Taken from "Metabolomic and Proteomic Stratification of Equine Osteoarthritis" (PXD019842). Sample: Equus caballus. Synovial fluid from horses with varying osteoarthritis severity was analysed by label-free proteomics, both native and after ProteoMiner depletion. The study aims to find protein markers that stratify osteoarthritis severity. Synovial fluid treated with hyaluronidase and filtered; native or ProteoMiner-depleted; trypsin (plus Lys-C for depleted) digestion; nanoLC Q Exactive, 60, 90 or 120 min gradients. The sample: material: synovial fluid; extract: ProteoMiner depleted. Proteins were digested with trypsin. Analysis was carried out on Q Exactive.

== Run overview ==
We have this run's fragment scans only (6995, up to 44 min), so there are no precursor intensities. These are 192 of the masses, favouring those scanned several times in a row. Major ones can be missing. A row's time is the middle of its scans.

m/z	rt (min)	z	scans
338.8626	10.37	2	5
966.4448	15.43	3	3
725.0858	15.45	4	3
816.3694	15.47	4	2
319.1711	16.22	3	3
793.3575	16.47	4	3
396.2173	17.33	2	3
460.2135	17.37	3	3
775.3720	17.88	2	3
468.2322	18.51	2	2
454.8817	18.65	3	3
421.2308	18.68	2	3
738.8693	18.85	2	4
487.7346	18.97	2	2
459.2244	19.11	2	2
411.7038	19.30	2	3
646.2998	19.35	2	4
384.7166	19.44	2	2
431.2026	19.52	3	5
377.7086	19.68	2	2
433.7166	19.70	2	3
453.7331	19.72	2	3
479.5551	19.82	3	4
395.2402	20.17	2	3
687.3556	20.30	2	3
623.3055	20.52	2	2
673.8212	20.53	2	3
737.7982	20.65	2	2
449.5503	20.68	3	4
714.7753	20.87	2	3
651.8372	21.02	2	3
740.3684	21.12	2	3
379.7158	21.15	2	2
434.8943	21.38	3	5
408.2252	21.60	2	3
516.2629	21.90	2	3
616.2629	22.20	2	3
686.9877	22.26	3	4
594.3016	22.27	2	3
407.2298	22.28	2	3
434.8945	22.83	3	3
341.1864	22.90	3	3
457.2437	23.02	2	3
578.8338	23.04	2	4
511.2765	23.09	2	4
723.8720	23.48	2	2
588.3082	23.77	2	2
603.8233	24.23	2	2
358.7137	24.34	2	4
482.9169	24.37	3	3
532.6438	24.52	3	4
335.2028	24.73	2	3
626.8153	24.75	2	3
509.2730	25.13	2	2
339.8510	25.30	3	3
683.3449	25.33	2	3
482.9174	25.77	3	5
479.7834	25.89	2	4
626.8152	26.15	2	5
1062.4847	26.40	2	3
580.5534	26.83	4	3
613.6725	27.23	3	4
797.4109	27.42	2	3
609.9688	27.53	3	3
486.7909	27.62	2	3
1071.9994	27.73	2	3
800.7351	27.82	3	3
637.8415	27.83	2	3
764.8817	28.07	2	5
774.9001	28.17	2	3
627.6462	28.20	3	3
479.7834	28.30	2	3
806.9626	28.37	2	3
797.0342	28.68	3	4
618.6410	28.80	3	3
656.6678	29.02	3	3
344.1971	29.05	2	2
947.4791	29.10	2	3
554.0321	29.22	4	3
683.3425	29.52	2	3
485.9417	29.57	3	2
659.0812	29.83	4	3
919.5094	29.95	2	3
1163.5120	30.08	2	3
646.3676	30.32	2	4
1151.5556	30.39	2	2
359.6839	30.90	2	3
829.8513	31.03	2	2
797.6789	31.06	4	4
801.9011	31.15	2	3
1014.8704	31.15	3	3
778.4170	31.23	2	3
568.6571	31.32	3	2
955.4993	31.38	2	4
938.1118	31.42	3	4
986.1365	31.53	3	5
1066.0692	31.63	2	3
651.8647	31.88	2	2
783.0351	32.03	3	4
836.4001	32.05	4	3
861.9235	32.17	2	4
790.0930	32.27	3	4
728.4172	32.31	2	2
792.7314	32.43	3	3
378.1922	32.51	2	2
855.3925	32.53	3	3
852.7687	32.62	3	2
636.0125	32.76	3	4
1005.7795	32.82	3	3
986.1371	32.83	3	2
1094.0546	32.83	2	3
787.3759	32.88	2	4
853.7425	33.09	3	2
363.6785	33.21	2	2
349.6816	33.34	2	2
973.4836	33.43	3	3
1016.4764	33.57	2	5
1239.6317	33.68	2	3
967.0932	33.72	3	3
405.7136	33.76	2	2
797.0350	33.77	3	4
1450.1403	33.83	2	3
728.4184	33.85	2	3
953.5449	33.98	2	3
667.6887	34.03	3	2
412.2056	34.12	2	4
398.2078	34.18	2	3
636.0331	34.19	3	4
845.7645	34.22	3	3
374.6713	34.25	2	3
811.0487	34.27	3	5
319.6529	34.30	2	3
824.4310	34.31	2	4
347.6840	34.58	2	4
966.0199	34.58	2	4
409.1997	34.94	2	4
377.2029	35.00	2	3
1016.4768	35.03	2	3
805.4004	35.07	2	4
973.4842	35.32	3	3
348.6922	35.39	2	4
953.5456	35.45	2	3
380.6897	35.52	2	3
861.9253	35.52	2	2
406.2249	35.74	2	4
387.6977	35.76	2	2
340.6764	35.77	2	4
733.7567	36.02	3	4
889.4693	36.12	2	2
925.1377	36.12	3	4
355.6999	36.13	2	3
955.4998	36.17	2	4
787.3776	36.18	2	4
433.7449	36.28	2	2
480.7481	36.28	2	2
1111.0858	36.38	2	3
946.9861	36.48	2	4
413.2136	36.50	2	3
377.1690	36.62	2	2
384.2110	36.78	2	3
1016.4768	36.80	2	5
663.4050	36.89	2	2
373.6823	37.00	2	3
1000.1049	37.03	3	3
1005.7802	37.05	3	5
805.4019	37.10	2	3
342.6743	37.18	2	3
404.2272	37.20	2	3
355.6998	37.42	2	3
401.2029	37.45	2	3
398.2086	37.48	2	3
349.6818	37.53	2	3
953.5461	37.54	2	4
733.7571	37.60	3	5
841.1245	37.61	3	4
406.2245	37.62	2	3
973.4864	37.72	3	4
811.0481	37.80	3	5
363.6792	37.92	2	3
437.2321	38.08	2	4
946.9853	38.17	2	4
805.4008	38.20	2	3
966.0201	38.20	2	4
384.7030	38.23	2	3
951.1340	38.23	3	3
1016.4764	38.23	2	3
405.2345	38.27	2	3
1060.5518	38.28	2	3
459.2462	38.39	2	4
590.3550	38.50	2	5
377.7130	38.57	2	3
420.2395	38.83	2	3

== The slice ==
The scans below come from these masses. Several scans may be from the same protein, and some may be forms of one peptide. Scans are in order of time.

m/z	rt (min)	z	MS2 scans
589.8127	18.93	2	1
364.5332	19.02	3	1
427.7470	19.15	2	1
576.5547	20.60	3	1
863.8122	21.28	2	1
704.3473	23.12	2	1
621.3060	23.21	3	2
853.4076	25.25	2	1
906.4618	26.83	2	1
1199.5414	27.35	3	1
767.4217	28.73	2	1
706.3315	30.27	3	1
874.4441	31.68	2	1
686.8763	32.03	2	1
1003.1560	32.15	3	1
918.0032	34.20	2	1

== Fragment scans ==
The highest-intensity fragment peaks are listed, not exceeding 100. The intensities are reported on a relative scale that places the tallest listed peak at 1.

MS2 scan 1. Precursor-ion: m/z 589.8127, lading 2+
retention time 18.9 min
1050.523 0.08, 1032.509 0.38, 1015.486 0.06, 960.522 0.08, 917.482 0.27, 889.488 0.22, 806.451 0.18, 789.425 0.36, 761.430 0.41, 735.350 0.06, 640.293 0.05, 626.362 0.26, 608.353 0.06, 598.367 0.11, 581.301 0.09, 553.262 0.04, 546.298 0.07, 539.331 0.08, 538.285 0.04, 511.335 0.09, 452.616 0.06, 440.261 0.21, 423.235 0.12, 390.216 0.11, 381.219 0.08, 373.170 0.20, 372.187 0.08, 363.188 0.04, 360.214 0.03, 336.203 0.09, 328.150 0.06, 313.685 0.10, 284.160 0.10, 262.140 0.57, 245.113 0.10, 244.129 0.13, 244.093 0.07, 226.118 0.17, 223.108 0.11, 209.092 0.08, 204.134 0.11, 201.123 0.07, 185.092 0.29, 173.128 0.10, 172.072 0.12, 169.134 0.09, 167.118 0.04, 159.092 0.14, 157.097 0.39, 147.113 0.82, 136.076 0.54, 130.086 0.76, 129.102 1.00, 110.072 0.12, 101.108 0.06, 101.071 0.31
Call: SPVRVSYQDK
ID confidence: confident
Source protein: SMB domain-containing protein (F6VTD3)
Marked peaks:
- imm(Q), 101.071
- imm(K), 101.108
- y1-H2O, 129.102
- y1-NH3, 130.086
- imm(Y), 136.076
- y1, 147.113
- a2, 157.097
- b2, 185.092
- internal QD, 244.093
- y2-H2O, 244.129
- y2-NH3, 245.113
- y2, 262.140
- b3, 284.160
- b6++, 313.685
- y3-H2O, 372.187
- y3-NH3, 373.170
- b4-NH3, 423.235
- b4, 440.261
- a5, 511.335
- b5, 539.331
- y9++, 546.298
- y4, 553.262
- precursor-NH3++, 581.301
- a6, 598.367
- b6-H2O, 608.353
- b6, 626.362
- y5, 640.293
- a7, 761.430
- b7, 789.425
- a8, 889.488
- b8, 917.482
- b9-NH3, 1015.486
- b9, 1032.509

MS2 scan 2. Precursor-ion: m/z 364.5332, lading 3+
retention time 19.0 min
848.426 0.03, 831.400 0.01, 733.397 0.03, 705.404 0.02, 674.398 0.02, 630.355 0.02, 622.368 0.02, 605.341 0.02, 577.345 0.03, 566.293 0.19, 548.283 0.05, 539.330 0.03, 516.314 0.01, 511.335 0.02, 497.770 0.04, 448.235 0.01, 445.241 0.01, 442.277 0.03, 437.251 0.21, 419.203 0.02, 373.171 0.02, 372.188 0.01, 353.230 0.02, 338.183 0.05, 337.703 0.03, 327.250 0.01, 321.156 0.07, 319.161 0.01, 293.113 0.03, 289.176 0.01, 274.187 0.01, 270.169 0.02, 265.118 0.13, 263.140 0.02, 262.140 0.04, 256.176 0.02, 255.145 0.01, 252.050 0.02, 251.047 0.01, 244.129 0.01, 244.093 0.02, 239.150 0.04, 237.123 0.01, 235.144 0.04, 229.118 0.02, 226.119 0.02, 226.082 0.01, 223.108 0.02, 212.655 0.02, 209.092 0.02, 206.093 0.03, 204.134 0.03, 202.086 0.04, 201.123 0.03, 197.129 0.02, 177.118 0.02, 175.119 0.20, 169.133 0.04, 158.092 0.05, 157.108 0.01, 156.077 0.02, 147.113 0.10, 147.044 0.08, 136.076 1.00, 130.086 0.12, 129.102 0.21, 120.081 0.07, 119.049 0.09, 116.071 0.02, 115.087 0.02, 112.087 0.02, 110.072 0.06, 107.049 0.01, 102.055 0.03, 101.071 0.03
Relative to scan 1, this peptide measures about 87.03 Da lighter. Recurring here: that scan's y1 and y2. Moved by the same mass, divided by the ion's charge: that scan's b3 to 197.129 (b2 here), b4 to 353.230 (b3 here), b6 to 539.330 (b5 here), b6++ to 270.169 (b5++ here).
Call: PVRVSYQDK
ID confidence: probable
Source protein: SMB domain-containing protein (F6VTD3)
Marked peaks:
- imm(Q), 101.071
- imm(R-NH3), 112.087
- y1-H2O, 129.102
- y1-NH3, 130.086
- imm(Y), 136.076
- y1, 147.113
- a2, 169.133
- b3++, 177.118
- b2, 197.129
- y2-H2O, 244.129
- y2, 262.140
- b5++, 270.169
- b3, 353.230
- y3-H2O, 372.188
- y3-NH3, 373.171
- internal VRVS, 442.277
- y7++, 448.235
- y8++, 497.770
- a5, 511.335
- b5, 539.330

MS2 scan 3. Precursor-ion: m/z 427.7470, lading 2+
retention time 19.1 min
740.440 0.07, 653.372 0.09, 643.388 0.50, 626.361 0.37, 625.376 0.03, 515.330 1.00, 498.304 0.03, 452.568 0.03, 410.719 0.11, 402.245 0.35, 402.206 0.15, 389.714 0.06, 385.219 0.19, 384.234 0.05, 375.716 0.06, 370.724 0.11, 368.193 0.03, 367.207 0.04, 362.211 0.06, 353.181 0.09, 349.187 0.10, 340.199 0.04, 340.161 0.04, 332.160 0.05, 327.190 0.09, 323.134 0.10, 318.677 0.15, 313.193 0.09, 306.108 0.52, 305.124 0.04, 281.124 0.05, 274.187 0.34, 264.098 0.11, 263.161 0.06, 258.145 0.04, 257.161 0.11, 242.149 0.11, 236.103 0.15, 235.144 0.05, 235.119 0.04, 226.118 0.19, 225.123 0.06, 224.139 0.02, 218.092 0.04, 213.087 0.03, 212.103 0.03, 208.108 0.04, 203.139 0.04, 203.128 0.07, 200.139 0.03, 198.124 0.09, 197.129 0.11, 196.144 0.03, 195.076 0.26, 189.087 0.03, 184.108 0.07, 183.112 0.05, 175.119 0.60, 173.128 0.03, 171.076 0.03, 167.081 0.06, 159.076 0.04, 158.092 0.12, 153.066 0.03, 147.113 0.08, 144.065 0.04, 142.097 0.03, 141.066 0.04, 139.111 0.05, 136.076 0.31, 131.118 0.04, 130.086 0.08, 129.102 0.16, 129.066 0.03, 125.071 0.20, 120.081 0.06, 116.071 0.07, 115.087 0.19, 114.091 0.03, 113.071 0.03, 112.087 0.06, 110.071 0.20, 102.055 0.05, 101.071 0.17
Call: NPQLQVR
ID confidence: confident
Source protein: Inter-alpha-trypsin inhibitor heavy chain 4 (ITIH4, A0A3Q2H3F6)
Marked peaks:
- imm(Q), 101.071
- imm(R-NH3), 112.087
- y1-NH3, 158.092
- y1, 175.119
- a2, 184.108
- b2-NH3, 195.076
- internal PQ-CO, 198.124
- b2, 212.103
- internal PQ, 226.118
- internal QL, 242.149
- y2-NH3, 257.161
- y2, 274.187
- b3-NH3, 323.134
- b3, 340.161
- y6-NH3++, 362.211
- y6++, 370.724
- y3-H2O, 384.234
- y3-NH3, 385.219
- y3, 402.245
- y4-NH3, 498.304
- y4, 515.330
- y5-NH3, 626.361
- y5, 643.388
- y6, 740.440

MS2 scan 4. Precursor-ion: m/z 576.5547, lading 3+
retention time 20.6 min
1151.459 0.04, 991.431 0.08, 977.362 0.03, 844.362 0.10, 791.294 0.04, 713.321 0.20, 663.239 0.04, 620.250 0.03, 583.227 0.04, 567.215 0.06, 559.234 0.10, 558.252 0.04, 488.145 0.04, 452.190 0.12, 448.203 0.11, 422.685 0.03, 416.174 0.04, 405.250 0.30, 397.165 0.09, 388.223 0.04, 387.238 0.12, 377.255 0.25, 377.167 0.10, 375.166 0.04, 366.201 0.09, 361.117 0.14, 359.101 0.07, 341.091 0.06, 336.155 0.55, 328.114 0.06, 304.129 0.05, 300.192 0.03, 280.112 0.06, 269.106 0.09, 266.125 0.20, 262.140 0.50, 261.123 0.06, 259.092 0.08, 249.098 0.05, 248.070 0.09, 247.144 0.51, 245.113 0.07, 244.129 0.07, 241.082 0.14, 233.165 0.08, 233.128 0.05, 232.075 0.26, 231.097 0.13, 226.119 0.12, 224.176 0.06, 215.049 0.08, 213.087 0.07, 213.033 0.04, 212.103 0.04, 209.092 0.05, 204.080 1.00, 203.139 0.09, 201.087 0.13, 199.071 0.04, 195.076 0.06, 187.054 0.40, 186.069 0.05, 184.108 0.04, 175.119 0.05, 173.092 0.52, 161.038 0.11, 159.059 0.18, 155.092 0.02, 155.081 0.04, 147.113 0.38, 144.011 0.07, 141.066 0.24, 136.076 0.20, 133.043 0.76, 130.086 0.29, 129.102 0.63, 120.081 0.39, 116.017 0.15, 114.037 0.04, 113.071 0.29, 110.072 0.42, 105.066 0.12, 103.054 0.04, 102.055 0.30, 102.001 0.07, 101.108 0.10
Call: C(cam)AEESC(cam)FMHQADDK
ID confidence: confident
Source protein: Complement C3 (C3, A0A9L0RG95)
Marked peaks:
- imm(K), 101.108
- imm(E), 102.055
- imm(H), 110.072
- imm(F), 120.081
- y1-H2O, 129.102
- y1-NH3, 130.086
- a1, 133.043
- y1, 147.113
- a2, 204.080
- b2, 232.075
- y2-H2O, 244.129
- y2-NH3, 245.113
- y2, 262.140
- b3, 361.117
- y3, 377.167
- internal MHQ, 397.165
- internal FMH, 416.174
- y7++, 422.685
- y4, 448.203
- internal HQAD, 452.190
- y5-H2O, 558.252
- y5-NH3, 559.234
- y6, 713.321
- y7, 844.362
- y8, 991.431
- y9, 1151.459

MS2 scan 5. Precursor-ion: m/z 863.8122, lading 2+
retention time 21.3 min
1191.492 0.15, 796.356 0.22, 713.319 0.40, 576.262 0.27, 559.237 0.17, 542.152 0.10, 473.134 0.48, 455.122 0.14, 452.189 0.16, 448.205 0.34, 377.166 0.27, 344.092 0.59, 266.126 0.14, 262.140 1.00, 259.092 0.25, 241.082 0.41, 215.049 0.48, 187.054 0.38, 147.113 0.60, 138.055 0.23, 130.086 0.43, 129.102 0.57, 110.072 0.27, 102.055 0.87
Against scan 4, the neutral mass is about 1.03 Da lighter. Recurring here: that scan's y1, y2, y3, y4 and y6.
Call: C(pyrocam)AEESC(cam)FM(ox)HQADDK
ID confidence: likely
Source protein: Complement C3 (C3, A0A9L0RG95), if the peptide is right
Marked peaks:
- imm(E), 102.055
- imm(H), 110.072
- y1-H2O, 129.102
- y1-NH3, 130.086
- y1, 147.113
- a2, 187.054
- b2, 215.049
- internal EE-H2O, 241.082
- internal EE, 259.092
- y2, 262.140
- internal HQ, 266.126
- b3, 344.092
- y3, 377.166
- y4, 448.205
- internal HQAD, 452.189
- b4-H2O, 455.122
- b4, 473.134
- b5-H2O, 542.152
- y5-NH3, 559.237
- y5, 576.262
- y6, 713.319
- y7-CH4SO, 796.356

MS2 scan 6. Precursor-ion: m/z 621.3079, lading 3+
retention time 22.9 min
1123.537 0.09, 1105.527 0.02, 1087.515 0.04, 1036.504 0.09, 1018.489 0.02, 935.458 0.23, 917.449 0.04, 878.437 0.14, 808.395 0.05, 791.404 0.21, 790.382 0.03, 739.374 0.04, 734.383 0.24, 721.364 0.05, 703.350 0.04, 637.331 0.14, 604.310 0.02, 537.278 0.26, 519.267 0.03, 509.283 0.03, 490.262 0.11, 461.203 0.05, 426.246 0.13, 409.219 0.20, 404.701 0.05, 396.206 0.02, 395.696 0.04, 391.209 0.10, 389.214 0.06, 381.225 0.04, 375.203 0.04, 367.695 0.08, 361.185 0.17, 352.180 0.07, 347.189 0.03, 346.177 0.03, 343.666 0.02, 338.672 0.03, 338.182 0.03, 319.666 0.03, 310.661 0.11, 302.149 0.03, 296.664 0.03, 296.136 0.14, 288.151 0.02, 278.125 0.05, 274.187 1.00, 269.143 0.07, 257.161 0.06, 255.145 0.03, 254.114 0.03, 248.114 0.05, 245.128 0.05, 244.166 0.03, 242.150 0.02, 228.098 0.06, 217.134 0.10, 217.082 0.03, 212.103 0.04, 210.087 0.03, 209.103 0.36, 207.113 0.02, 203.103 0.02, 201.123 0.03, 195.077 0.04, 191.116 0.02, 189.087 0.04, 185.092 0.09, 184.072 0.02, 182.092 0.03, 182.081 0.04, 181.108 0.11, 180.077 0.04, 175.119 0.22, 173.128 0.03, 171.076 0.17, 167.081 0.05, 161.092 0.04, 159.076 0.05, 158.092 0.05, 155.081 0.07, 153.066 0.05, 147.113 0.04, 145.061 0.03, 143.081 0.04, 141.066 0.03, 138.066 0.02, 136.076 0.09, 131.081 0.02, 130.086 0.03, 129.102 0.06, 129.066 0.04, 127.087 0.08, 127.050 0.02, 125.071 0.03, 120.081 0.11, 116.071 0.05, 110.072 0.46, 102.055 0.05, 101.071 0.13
Call: HASLQTTSTGSGPFTDVR
ID confidence: confident
Source protein: Fibronectin (FN1, Q28377)
Marked peaks:
- imm(Q), 101.071
- imm(H), 110.072
- imm(F), 120.081
- internal GS-H2O, 127.050
- internal GP-CO, 127.087
- internal AS-CO, 131.081
- internal AS-H2O, 141.066
- internal GS, 145.061
- internal GP, 155.081
- y1-NH3, 158.092
- internal AS, 159.076
- internal TS-CO, 161.092
- internal TS-H2O, 171.076
- internal SL-CO, 173.128
- y1, 175.119
- a2, 181.108
- internal TT-H2O, 185.092
- internal TS, 189.087
- internal SL, 201.123
- internal TT, 203.103
- b2, 209.103
- internal TD, 217.082
- internal PF-CO, 217.134
- internal LQ, 242.150
- internal PF, 245.128
- y2-NH3, 257.161
- b5++, 269.143
- y2, 274.187
- b3-H2O, 278.125
- b3, 296.136
- internal GPF, 302.149
- b6-H2O++, 310.661
- b6++, 319.666
- internal PFT, 346.177
- b7-H2O++, 361.185
- y6++, 367.695
- a4, 381.225
- y3, 389.214
- b4-H2O, 391.209
- y7++, 396.206
- b8-H2O++, 404.701
- b4, 409.219
- internal PFTD, 461.203
- y4, 490.262
- a5, 509.283
- b5-H2O, 519.267
- b5, 537.278
- y5, 637.331
- b7-H2O, 721.364
- y6, 734.383
- b7, 739.374
- y7, 791.404
- b8-H2O, 808.395
- y8, 878.437
- y9-H2O, 917.449
- y9, 935.458
- y10-H2O, 1018.489
- y10, 1036.504
- y11-H2O, 1105.527
- y11, 1123.537

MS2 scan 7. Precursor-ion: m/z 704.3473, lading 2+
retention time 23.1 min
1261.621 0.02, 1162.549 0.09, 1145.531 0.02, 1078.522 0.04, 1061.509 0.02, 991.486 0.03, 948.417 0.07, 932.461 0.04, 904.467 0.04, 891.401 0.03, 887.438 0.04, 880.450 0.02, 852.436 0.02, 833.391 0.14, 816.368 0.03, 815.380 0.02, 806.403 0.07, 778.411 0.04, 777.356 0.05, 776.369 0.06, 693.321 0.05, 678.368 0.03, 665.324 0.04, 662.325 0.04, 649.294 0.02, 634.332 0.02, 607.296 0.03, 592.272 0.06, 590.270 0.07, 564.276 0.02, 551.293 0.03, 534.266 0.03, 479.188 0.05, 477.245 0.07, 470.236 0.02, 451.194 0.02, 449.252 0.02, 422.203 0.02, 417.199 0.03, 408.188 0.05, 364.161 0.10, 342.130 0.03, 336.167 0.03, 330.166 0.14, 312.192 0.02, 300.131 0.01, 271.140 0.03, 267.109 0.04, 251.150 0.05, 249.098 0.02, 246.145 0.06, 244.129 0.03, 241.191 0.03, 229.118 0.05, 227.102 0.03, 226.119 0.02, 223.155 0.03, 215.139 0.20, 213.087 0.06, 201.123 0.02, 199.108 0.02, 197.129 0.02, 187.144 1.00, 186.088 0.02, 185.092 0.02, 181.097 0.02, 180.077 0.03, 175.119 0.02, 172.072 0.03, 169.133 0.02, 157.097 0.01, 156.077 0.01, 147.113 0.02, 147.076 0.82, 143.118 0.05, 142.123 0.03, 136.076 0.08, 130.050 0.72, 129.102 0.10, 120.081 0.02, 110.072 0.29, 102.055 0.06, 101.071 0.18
Call: TLDPEHLGQNGVQ
ID confidence: confident
Source protein: Complement C3 (C3, A0A9L0RG95)
Marked peaks:
- imm(Q), 101.071
- imm(E), 102.055
- imm(H), 110.072
- internal GV-CO, 129.102
- y1-NH3, 130.050
- y1, 147.076
- internal GV, 157.097
- internal NG, 172.072
- internal DP-CO, 185.092
- internal GQ, 186.088
- a2, 187.144
- b2-H2O, 197.129
- internal PE-CO, 199.108
- internal DP, 213.087
- b2, 215.139
- internal HL-CO, 223.155
- internal PE, 227.102
- y2-NH3, 229.118
- y2, 246.145
- internal EH-H2O, 249.098
- internal HL, 251.150
- internal EH, 267.109
- internal NGV, 271.140
- internal GQN, 300.131
- b3, 330.166
- internal DPE, 342.130
- internal PEH, 364.161
- internal PEHL, 477.245
- internal DPEH, 479.188
- internal PEHLG, 534.266
- internal PEHLGQ, 662.325
- a6, 665.324
- b6, 693.321
- a7, 778.411
- b7, 806.403
- y8, 852.436
- b9, 991.486
- y10-NH3, 1061.509
- y10, 1078.522
- b11-NH3, 1145.531
- b11, 1162.549
- b12, 1261.621

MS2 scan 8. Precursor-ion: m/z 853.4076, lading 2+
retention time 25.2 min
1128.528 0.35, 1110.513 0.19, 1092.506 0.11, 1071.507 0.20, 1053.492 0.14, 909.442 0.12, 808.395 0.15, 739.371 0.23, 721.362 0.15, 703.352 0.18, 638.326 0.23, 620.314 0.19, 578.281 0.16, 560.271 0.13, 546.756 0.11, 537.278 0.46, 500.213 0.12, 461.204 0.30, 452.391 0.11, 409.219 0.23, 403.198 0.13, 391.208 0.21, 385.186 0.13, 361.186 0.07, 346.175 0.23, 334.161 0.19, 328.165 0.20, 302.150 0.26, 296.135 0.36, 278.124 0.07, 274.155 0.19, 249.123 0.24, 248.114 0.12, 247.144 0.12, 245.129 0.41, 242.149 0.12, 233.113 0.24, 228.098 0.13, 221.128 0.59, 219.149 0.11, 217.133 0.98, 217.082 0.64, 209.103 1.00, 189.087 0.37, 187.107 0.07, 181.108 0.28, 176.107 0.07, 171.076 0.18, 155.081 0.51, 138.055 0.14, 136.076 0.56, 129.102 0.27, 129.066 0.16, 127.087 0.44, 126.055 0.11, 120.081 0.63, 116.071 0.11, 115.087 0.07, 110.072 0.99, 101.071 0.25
Compared with scan 6, the neutral mass is about 156.10 Da lighter. Shared peaks include scan 6's b2, b3, b4, b5 and b7. Moved by the same mass: scan 6's y3 to 233.113 (y2 here), y4 to 334.161 (y3 here), y6 to 578.281 (y5 here).
Call: HASLQTTSTGSGPFTDV
ID confidence: confident
Source protein: Fibronectin (FN1, Q28377)
Marked peaks:
- imm(Q), 101.071
- imm(H), 110.072
- imm(F), 120.081
- internal GP-CO, 127.087
- internal GP, 155.081
- internal TS-H2O, 171.076
- a2, 181.108
- internal TS, 189.087
- b2, 209.103
- internal TD, 217.082
- internal PF-CO, 217.133
- internal FT-CO, 221.128
- y2, 233.113
- internal LQ, 242.149
- internal PF, 245.129
- internal FT, 249.123
- b3-H2O, 278.124
- b3, 296.135
- internal GPF, 302.150
- internal PFT-H2O, 328.165
- y3, 334.161
- internal PFT, 346.175
- b4-H2O, 391.208
- internal GPFT, 403.198
- b4, 409.219
- internal PFTD, 461.204
- b5, 537.278
- y5-H2O, 560.271
- y5, 578.281
- b6-H2O, 620.314
- b6, 638.326
- b7-H2O, 721.362
- b7, 739.371
- b8-H2O, 808.395
- b9-H2O, 909.442
- b11-H2O, 1053.492
- b11, 1071.507
- b12-H2O, 1110.513
- b12, 1128.528

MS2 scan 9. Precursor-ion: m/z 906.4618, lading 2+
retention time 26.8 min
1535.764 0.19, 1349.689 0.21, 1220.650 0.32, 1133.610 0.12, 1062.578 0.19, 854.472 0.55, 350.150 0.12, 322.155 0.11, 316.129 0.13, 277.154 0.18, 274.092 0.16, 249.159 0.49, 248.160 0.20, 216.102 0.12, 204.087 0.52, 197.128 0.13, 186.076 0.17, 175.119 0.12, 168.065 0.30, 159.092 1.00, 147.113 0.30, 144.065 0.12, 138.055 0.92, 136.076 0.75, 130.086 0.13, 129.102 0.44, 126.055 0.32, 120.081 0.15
Call: IYWESASLLRSEETK
ID confidence: confident
Source protein: Complement C3 (C3, A0A9L0RG95)
Marked peaks:
- y1-H2O, 129.102
- y1-NH3, 130.086
- imm(Y), 136.076
- y1, 147.113
- imm(W), 159.092
- y2, 248.160
- a2, 249.159
- b2, 277.154
- internal WE, 316.129
- internal YW-CO, 322.155
- internal YW, 350.150
- y9, 1062.578
- y10, 1133.610
- y11, 1220.650
- y12, 1349.689
- y13, 1535.764

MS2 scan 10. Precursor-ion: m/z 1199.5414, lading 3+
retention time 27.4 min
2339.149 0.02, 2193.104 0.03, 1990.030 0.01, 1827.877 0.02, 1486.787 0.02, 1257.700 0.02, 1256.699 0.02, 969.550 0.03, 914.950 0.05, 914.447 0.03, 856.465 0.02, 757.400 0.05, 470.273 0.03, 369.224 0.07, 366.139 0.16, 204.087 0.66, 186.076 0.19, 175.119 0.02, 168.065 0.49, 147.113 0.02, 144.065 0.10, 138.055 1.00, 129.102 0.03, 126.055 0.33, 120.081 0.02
Call: FIN(HexNAc4Hex4Fuc1)ETESTVIVTWTPPR
ID confidence: probable
Source protein: Fibronectin (FN1, Q28377)
Marked peaks:
- imm(F), 120.081
- oxonium HexNAc fragment, 138.055
- oxonium HexNAc fragment, 144.065
- oxonium HexNAc-2H2O, 168.065
- y1, 175.119
- oxonium HexNAc-H2O, 186.076
- oxonium HexNAc, 204.087
- oxonium HexHexNAc, 366.139
- y3, 369.224
- y4, 470.273
- y6, 757.400
- y7, 856.465
- y8, 969.550
- y11, 1256.699
- y11 isotope, 1257.700
- y13, 1486.787
- Y0, 1990.030
- Y1, 2193.104
- Y1+Fuc, 2339.149

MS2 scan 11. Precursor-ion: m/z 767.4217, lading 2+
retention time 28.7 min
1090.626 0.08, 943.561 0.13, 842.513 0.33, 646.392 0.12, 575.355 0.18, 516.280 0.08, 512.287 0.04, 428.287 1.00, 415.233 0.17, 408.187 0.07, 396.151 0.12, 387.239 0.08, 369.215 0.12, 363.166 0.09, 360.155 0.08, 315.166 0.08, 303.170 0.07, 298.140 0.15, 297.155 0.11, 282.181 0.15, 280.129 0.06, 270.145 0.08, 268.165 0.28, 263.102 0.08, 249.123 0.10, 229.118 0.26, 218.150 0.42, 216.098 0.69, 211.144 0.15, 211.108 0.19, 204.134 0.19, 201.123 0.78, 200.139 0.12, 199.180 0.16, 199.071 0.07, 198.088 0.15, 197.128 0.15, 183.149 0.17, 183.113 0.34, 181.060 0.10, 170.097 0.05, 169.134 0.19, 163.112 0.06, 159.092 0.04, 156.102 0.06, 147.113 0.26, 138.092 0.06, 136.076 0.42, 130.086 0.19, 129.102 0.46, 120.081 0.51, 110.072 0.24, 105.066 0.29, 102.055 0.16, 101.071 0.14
Call: EVSQFTPVAFPIAK
ID confidence: confident
Source protein: Sushi, nidogen and EGF-like domain-containing protein 1 (SNED1, F6RXB8)
Marked peaks:
- imm(Q), 101.071
- a1, 102.055
- imm(F), 120.081
- y1-H2O, 129.102
- y1-NH3, 130.086
- y1, 147.113
- internal PV-CO, 169.134
- internal PI-CO, 183.149
- internal PV, 197.128
- internal SQ-H2O, 198.088
- y2-H2O, 200.139
- a2, 201.123
- b2-H2O, 211.108
- internal PI, 211.144
- internal SQ, 216.098
- y2, 218.150
- b2, 229.118
- internal FT, 249.123
- internal PVA, 268.165
- internal PIA, 282.181
- internal VSQ-H2O, 297.155
- b3-H2O, 298.140
- internal VSQ, 315.166
- internal SQF, 363.166
- internal TPVA, 369.215
- internal PVAF, 415.233
- y4, 428.287
- internal PVAFP, 512.287
- y5, 575.355
- y6, 646.392
- y8, 842.513
- y9, 943.561
- y10, 1090.626

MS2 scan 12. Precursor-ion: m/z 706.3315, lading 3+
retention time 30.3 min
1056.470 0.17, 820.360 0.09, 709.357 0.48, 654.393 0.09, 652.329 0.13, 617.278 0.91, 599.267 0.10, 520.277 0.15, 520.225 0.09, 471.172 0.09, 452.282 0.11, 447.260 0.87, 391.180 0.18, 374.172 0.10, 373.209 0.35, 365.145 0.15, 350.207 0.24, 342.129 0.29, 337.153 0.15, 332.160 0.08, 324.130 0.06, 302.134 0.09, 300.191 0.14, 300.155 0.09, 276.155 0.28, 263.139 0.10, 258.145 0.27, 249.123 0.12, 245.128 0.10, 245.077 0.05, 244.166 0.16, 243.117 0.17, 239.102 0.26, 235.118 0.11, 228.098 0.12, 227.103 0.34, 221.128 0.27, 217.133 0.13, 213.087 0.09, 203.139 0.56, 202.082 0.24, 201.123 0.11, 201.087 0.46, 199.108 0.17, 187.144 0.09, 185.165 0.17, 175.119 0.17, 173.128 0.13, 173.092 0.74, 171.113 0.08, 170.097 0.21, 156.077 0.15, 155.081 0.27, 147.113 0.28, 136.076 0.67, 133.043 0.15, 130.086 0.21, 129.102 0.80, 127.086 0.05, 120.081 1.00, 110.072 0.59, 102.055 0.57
Call: unknown

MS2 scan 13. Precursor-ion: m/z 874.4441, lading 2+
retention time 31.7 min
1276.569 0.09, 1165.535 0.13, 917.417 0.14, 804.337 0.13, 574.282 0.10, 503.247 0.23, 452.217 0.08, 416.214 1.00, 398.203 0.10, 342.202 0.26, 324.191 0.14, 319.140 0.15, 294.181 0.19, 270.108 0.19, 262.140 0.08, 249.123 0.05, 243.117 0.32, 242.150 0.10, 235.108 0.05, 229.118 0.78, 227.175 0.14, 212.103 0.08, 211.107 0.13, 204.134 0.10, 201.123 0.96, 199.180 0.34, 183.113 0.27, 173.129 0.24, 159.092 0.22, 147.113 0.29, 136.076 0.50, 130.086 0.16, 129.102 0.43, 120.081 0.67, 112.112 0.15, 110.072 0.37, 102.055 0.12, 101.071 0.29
Call: EVLLQTFLDDASPGDK
ID confidence: confident
Source protein: Apolipoprotein B (APOB, A0A3Q2HRX3)
Marked peaks:
- imm(Q), 101.071
- a1, 102.055
- imm(F), 120.081
- y1-H2O, 129.102
- y1-NH3, 130.086
- y1, 147.113
- internal LL-CO, 199.180
- a2, 201.123
- b2-H2O, 211.107
- internal LL, 227.175
- b2, 229.118
- internal LQ, 242.150
- internal TF, 249.123
- y2, 262.140
- internal PGD, 270.108
- b3-H2O, 324.191
- b3, 342.202
- y4-H2O, 398.203
- y4, 416.214
- y5, 503.247
- y6, 574.282
- y8, 804.337
- y9, 917.417
- y11, 1165.535
- y12-NH3, 1276.569

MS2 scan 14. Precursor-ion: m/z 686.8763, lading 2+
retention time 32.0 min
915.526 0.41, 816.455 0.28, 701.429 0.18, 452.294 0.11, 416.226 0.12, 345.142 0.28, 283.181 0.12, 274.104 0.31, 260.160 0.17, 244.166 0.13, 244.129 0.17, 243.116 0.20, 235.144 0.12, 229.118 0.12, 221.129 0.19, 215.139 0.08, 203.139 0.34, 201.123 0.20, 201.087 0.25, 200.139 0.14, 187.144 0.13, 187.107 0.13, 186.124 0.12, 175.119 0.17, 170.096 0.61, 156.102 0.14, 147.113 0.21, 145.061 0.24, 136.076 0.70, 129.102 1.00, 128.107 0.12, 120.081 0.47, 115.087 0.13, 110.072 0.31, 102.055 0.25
Call: SGEAIVDAALSALR
ID confidence: confident
Source protein: Protein disulfide-isomerase A6 (PDIA6, A0A9L0RAL3)
Marked peaks:
- imm(E), 102.055
- b2, 145.061
- y1, 175.119
- b3, 274.104
- b4, 345.142
- y7, 701.429
- y8, 816.455
- y9, 915.526

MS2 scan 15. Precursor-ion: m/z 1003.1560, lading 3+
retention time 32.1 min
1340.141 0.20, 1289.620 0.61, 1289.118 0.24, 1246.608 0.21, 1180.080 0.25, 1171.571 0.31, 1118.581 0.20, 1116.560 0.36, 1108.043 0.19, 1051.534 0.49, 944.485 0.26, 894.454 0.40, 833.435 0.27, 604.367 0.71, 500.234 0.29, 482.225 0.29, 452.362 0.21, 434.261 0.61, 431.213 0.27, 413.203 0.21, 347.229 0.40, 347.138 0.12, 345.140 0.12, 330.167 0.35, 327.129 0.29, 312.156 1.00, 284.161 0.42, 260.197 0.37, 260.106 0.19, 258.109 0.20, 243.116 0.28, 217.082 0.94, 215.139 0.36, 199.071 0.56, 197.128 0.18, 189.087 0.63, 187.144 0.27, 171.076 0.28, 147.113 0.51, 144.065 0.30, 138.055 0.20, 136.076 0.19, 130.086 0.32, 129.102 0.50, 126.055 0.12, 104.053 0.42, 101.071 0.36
Call: DTLTSMQESQVAQQARDWVNDGLSSLK
ID confidence: confident
Source protein: Apolipoprotein C-III (APOC3, P0DN28)
Marked peaks:
- imm(Q), 101.071
- imm(M), 104.053
- y1-H2O, 129.102
- y1-NH3, 130.086
- y1, 147.113
- internal TL-CO, 187.144
- a2, 189.087
- internal TL-H2O, 197.128
- b2-H2O, 199.071
- internal TL, 215.139
- b2, 217.082
- internal QE, 258.109
- internal MQ, 260.106
- y2, 260.197
- b3-H2O, 312.156
- internal QES-H2O, 327.129
- b3, 330.167
- internal QES, 345.140
- internal SMQ, 347.138
- y3, 347.229
- b4-H2O, 413.203
- b4, 431.213
- y4, 434.261
- b5-H2O, 500.234
- y6, 604.367
- y8, 833.435
- y16++, 894.454
- y19++, 1051.534
- y10, 1118.581
- y21-NH3++, 1171.571
- y21++, 1180.080
- y23++, 1289.118
- y23++ isotope, 1289.620

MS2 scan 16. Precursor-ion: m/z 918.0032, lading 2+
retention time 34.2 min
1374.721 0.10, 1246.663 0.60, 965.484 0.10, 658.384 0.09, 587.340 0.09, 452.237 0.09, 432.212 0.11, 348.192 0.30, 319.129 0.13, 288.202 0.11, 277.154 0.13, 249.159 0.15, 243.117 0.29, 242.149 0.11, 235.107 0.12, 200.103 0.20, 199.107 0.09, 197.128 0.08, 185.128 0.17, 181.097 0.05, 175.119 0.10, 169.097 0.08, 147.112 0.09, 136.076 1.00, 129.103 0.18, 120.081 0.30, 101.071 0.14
Call: LAYLQPALFC(cam)GLAELR
ID confidence: confident
Source protein: Insulin-like growth factor-binding protein complex acid labile subunit (IGFALS, A0A3Q2LBE4)
Marked peaks:
- imm(Q), 101.071
- imm(F), 120.081
- imm(Y), 136.076
- internal PA, 169.097
- y1, 175.119
- b2, 185.128
- internal AY, 235.107
- internal LQ, 242.149
- internal YL-CO, 249.159
- internal YL, 277.154
- y2, 288.202
- b3, 348.192
- y6, 658.384
- y8, 965.484
- y11, 1246.663
- y12, 1374.721

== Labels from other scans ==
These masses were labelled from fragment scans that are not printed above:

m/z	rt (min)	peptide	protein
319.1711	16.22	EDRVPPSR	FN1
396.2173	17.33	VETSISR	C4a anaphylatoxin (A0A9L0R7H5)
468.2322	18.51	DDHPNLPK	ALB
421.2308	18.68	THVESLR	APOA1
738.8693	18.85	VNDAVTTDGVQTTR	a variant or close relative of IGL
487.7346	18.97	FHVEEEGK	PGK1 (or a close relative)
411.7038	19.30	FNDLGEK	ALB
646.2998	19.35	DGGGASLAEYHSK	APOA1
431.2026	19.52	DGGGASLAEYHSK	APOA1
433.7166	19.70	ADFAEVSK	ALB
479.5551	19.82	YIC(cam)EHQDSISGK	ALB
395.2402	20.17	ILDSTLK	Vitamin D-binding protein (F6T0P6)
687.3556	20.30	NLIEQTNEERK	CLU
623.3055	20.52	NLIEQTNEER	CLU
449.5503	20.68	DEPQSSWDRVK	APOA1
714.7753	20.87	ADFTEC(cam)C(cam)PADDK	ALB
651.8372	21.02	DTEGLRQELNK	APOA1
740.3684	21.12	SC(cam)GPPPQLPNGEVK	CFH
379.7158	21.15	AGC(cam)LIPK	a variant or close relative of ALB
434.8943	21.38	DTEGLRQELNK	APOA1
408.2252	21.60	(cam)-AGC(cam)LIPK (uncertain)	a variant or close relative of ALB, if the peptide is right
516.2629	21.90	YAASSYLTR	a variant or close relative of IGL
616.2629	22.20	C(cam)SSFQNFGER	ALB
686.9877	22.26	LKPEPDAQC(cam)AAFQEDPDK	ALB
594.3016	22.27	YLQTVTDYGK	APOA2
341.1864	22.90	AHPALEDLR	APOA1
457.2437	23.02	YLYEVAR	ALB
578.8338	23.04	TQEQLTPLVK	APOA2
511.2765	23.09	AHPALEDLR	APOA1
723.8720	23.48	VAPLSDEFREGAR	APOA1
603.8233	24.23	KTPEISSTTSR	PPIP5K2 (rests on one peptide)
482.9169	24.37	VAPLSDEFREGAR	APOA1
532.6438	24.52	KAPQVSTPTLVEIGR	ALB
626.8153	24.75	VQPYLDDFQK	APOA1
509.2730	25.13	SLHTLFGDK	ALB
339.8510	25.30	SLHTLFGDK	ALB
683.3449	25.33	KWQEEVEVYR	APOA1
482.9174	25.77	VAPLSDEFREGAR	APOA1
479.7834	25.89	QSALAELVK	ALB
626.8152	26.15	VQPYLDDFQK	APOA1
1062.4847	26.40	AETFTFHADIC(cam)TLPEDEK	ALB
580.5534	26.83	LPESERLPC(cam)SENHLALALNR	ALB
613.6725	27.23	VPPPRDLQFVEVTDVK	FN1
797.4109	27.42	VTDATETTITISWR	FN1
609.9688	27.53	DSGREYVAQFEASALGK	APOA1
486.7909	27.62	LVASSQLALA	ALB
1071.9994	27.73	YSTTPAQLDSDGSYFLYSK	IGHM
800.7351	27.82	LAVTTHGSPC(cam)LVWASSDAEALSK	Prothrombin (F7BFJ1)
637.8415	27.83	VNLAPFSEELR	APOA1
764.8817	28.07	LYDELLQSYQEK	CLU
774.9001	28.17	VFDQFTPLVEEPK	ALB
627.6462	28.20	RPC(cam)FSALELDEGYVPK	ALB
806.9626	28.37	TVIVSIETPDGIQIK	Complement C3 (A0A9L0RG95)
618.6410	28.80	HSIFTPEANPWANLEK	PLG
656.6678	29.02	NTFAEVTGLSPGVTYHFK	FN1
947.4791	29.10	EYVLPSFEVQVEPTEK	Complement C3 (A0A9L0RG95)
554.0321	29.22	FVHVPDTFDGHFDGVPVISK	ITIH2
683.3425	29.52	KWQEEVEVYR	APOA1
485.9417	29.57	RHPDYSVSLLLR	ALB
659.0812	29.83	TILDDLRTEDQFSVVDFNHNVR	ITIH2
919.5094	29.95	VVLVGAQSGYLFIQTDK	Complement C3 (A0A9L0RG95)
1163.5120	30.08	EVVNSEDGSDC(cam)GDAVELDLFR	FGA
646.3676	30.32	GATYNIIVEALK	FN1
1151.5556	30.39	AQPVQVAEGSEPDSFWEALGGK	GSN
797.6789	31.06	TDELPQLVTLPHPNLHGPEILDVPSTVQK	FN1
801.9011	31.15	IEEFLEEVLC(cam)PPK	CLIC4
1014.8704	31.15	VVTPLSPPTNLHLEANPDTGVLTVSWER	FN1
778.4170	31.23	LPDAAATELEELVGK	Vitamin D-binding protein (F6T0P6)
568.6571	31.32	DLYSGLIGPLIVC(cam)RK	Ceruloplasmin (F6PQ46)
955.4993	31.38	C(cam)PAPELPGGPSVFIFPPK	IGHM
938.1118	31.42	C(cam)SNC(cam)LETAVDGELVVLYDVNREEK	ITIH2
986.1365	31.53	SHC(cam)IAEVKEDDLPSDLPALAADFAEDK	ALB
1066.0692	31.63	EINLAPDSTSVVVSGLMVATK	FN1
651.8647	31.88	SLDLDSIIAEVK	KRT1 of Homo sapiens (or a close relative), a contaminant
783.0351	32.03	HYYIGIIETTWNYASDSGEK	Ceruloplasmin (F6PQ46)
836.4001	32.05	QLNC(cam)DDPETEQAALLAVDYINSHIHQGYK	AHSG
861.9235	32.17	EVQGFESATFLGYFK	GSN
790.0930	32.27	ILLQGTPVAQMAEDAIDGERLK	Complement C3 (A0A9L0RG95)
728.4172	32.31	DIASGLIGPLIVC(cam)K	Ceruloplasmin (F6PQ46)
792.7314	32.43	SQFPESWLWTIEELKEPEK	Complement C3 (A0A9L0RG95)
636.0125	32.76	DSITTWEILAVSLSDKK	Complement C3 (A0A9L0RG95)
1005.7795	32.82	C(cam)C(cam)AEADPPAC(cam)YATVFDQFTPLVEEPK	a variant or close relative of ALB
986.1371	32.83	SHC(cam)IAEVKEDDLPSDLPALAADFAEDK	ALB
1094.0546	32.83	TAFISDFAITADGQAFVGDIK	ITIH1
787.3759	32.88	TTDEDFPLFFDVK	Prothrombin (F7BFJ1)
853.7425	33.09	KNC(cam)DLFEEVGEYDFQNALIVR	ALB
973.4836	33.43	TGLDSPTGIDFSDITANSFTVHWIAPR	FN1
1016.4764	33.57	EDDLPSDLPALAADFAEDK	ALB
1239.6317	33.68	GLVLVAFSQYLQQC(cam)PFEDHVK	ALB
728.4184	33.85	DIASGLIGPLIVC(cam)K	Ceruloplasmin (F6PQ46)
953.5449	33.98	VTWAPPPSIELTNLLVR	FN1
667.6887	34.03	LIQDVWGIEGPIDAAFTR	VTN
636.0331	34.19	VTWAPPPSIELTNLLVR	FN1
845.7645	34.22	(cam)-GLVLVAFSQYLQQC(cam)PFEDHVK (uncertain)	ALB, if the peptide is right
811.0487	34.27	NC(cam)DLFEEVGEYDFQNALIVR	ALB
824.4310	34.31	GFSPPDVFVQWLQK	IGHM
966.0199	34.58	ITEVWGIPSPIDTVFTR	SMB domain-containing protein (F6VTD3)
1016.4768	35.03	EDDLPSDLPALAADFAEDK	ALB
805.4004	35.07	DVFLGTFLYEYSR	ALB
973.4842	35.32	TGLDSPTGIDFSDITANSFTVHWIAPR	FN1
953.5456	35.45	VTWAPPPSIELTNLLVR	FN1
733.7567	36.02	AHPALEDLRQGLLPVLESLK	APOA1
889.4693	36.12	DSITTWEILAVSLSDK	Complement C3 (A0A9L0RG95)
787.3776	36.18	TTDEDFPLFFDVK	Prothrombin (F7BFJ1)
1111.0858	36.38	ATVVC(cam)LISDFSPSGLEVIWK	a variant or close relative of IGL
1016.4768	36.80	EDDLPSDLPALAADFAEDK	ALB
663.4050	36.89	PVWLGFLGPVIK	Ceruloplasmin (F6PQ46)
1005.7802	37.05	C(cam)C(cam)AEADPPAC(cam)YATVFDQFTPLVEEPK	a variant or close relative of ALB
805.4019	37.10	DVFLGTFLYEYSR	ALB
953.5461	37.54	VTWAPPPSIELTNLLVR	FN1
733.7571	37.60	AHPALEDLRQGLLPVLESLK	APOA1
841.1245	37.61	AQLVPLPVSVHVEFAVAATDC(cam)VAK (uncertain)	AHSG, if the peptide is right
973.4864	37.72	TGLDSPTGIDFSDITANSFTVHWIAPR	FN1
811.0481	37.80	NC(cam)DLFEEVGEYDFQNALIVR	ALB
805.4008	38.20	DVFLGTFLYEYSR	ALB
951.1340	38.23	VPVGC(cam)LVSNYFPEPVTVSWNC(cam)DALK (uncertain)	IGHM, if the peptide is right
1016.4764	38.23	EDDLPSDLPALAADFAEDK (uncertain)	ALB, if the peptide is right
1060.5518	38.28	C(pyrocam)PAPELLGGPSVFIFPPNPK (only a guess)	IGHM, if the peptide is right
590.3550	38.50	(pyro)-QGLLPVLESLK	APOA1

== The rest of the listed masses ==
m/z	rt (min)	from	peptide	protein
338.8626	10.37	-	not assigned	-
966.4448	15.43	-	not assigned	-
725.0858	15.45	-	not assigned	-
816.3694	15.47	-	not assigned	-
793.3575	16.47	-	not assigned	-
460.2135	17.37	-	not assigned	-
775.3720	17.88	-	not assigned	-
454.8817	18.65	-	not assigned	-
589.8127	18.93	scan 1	SPVRVSYQDK	SMB domain-containing protein (F6VTD3)
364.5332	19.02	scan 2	PVRVSYQDK	SMB domain-containing protein (F6VTD3)
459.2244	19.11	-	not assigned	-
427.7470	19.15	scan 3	NPQLQVR	ITIH4
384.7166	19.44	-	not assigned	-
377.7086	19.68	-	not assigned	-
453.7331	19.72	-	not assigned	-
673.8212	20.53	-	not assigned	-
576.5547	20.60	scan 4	C(cam)AEESC(cam)FMHQADDK	Complement C3 (A0A9L0RG95)
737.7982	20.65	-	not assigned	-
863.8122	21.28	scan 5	C(pyrocam)AEESC(cam)FM(ox)HQADDK (uncertain)	Complement C3 (A0A9L0RG95), if the peptide is right
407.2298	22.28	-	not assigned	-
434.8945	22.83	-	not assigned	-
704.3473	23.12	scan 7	TLDPEHLGQNGVQ	Complement C3 (A0A9L0RG95)
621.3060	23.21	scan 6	HASLQTTSTGSGPFTDVR	FN1
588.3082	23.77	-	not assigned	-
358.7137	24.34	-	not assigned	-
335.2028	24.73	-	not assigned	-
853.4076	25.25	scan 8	HASLQTTSTGSGPFTDV	FN1
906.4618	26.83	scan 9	IYWESASLLRSEETK	Complement C3 (A0A9L0RG95)
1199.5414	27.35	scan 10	FIN(HexNAc4Hex4Fuc1)ETESTVIVTWTPPR	FN1
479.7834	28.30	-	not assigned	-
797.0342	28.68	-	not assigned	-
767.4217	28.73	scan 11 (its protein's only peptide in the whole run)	EVSQFTPVAFPIAK	SNED1 (rests on one peptide)
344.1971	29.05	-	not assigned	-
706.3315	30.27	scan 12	not assigned	-
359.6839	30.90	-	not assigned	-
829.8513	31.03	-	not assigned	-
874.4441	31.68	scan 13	EVLLQTFLDDASPGDK	APOB
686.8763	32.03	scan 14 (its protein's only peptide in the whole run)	SGEAIVDAALSALR	PDIA6 (rests on one peptide)
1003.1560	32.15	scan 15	DTLTSMQESQVAQQARDWVNDGLSSLK	APOC3
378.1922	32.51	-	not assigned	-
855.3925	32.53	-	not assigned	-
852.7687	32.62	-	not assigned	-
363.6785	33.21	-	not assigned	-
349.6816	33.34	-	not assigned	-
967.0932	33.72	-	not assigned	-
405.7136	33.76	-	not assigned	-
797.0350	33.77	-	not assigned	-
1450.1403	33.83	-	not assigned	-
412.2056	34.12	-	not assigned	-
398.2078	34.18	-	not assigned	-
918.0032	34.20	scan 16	LAYLQPALFC(cam)GLAELR	IGFALS
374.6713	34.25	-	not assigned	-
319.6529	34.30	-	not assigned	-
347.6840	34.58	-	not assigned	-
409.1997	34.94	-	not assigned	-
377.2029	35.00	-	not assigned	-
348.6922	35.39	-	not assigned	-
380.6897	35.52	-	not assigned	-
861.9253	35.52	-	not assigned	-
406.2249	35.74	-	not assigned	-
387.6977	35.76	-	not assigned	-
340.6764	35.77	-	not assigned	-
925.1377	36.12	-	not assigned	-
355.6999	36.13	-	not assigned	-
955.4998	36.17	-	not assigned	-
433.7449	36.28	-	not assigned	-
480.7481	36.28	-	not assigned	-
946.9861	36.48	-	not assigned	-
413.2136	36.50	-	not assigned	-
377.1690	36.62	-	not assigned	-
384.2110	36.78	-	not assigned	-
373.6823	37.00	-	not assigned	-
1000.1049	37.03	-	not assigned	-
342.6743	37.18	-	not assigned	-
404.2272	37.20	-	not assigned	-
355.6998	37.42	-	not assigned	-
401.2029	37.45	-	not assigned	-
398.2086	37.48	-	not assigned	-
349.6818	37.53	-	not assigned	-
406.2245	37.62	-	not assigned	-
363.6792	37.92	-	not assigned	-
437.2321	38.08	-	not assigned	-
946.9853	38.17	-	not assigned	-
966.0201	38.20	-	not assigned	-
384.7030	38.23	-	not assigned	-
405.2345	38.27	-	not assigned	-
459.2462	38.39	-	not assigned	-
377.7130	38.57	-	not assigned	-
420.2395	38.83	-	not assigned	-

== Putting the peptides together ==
- Scans 1 and 2: 2 peptides of SMB domain-containing protein (F6VTD3). These scans cover residues 287-296 of its 374 residues.
- Scans 4, 7 and 9: 3 peptides of Complement C3 (C3, A0A9L0RG95). These scans cover residues 1019-1031, 1384-1398 and 1586-1599 of its 1736 residues. Scan 5 may belong here too.
- Scans 6, 8 and 10: 3 peptides of Fibronectin (FN1, Q28377). These scans cover residues 273-290 and 1005-1021 of its 2477 residues.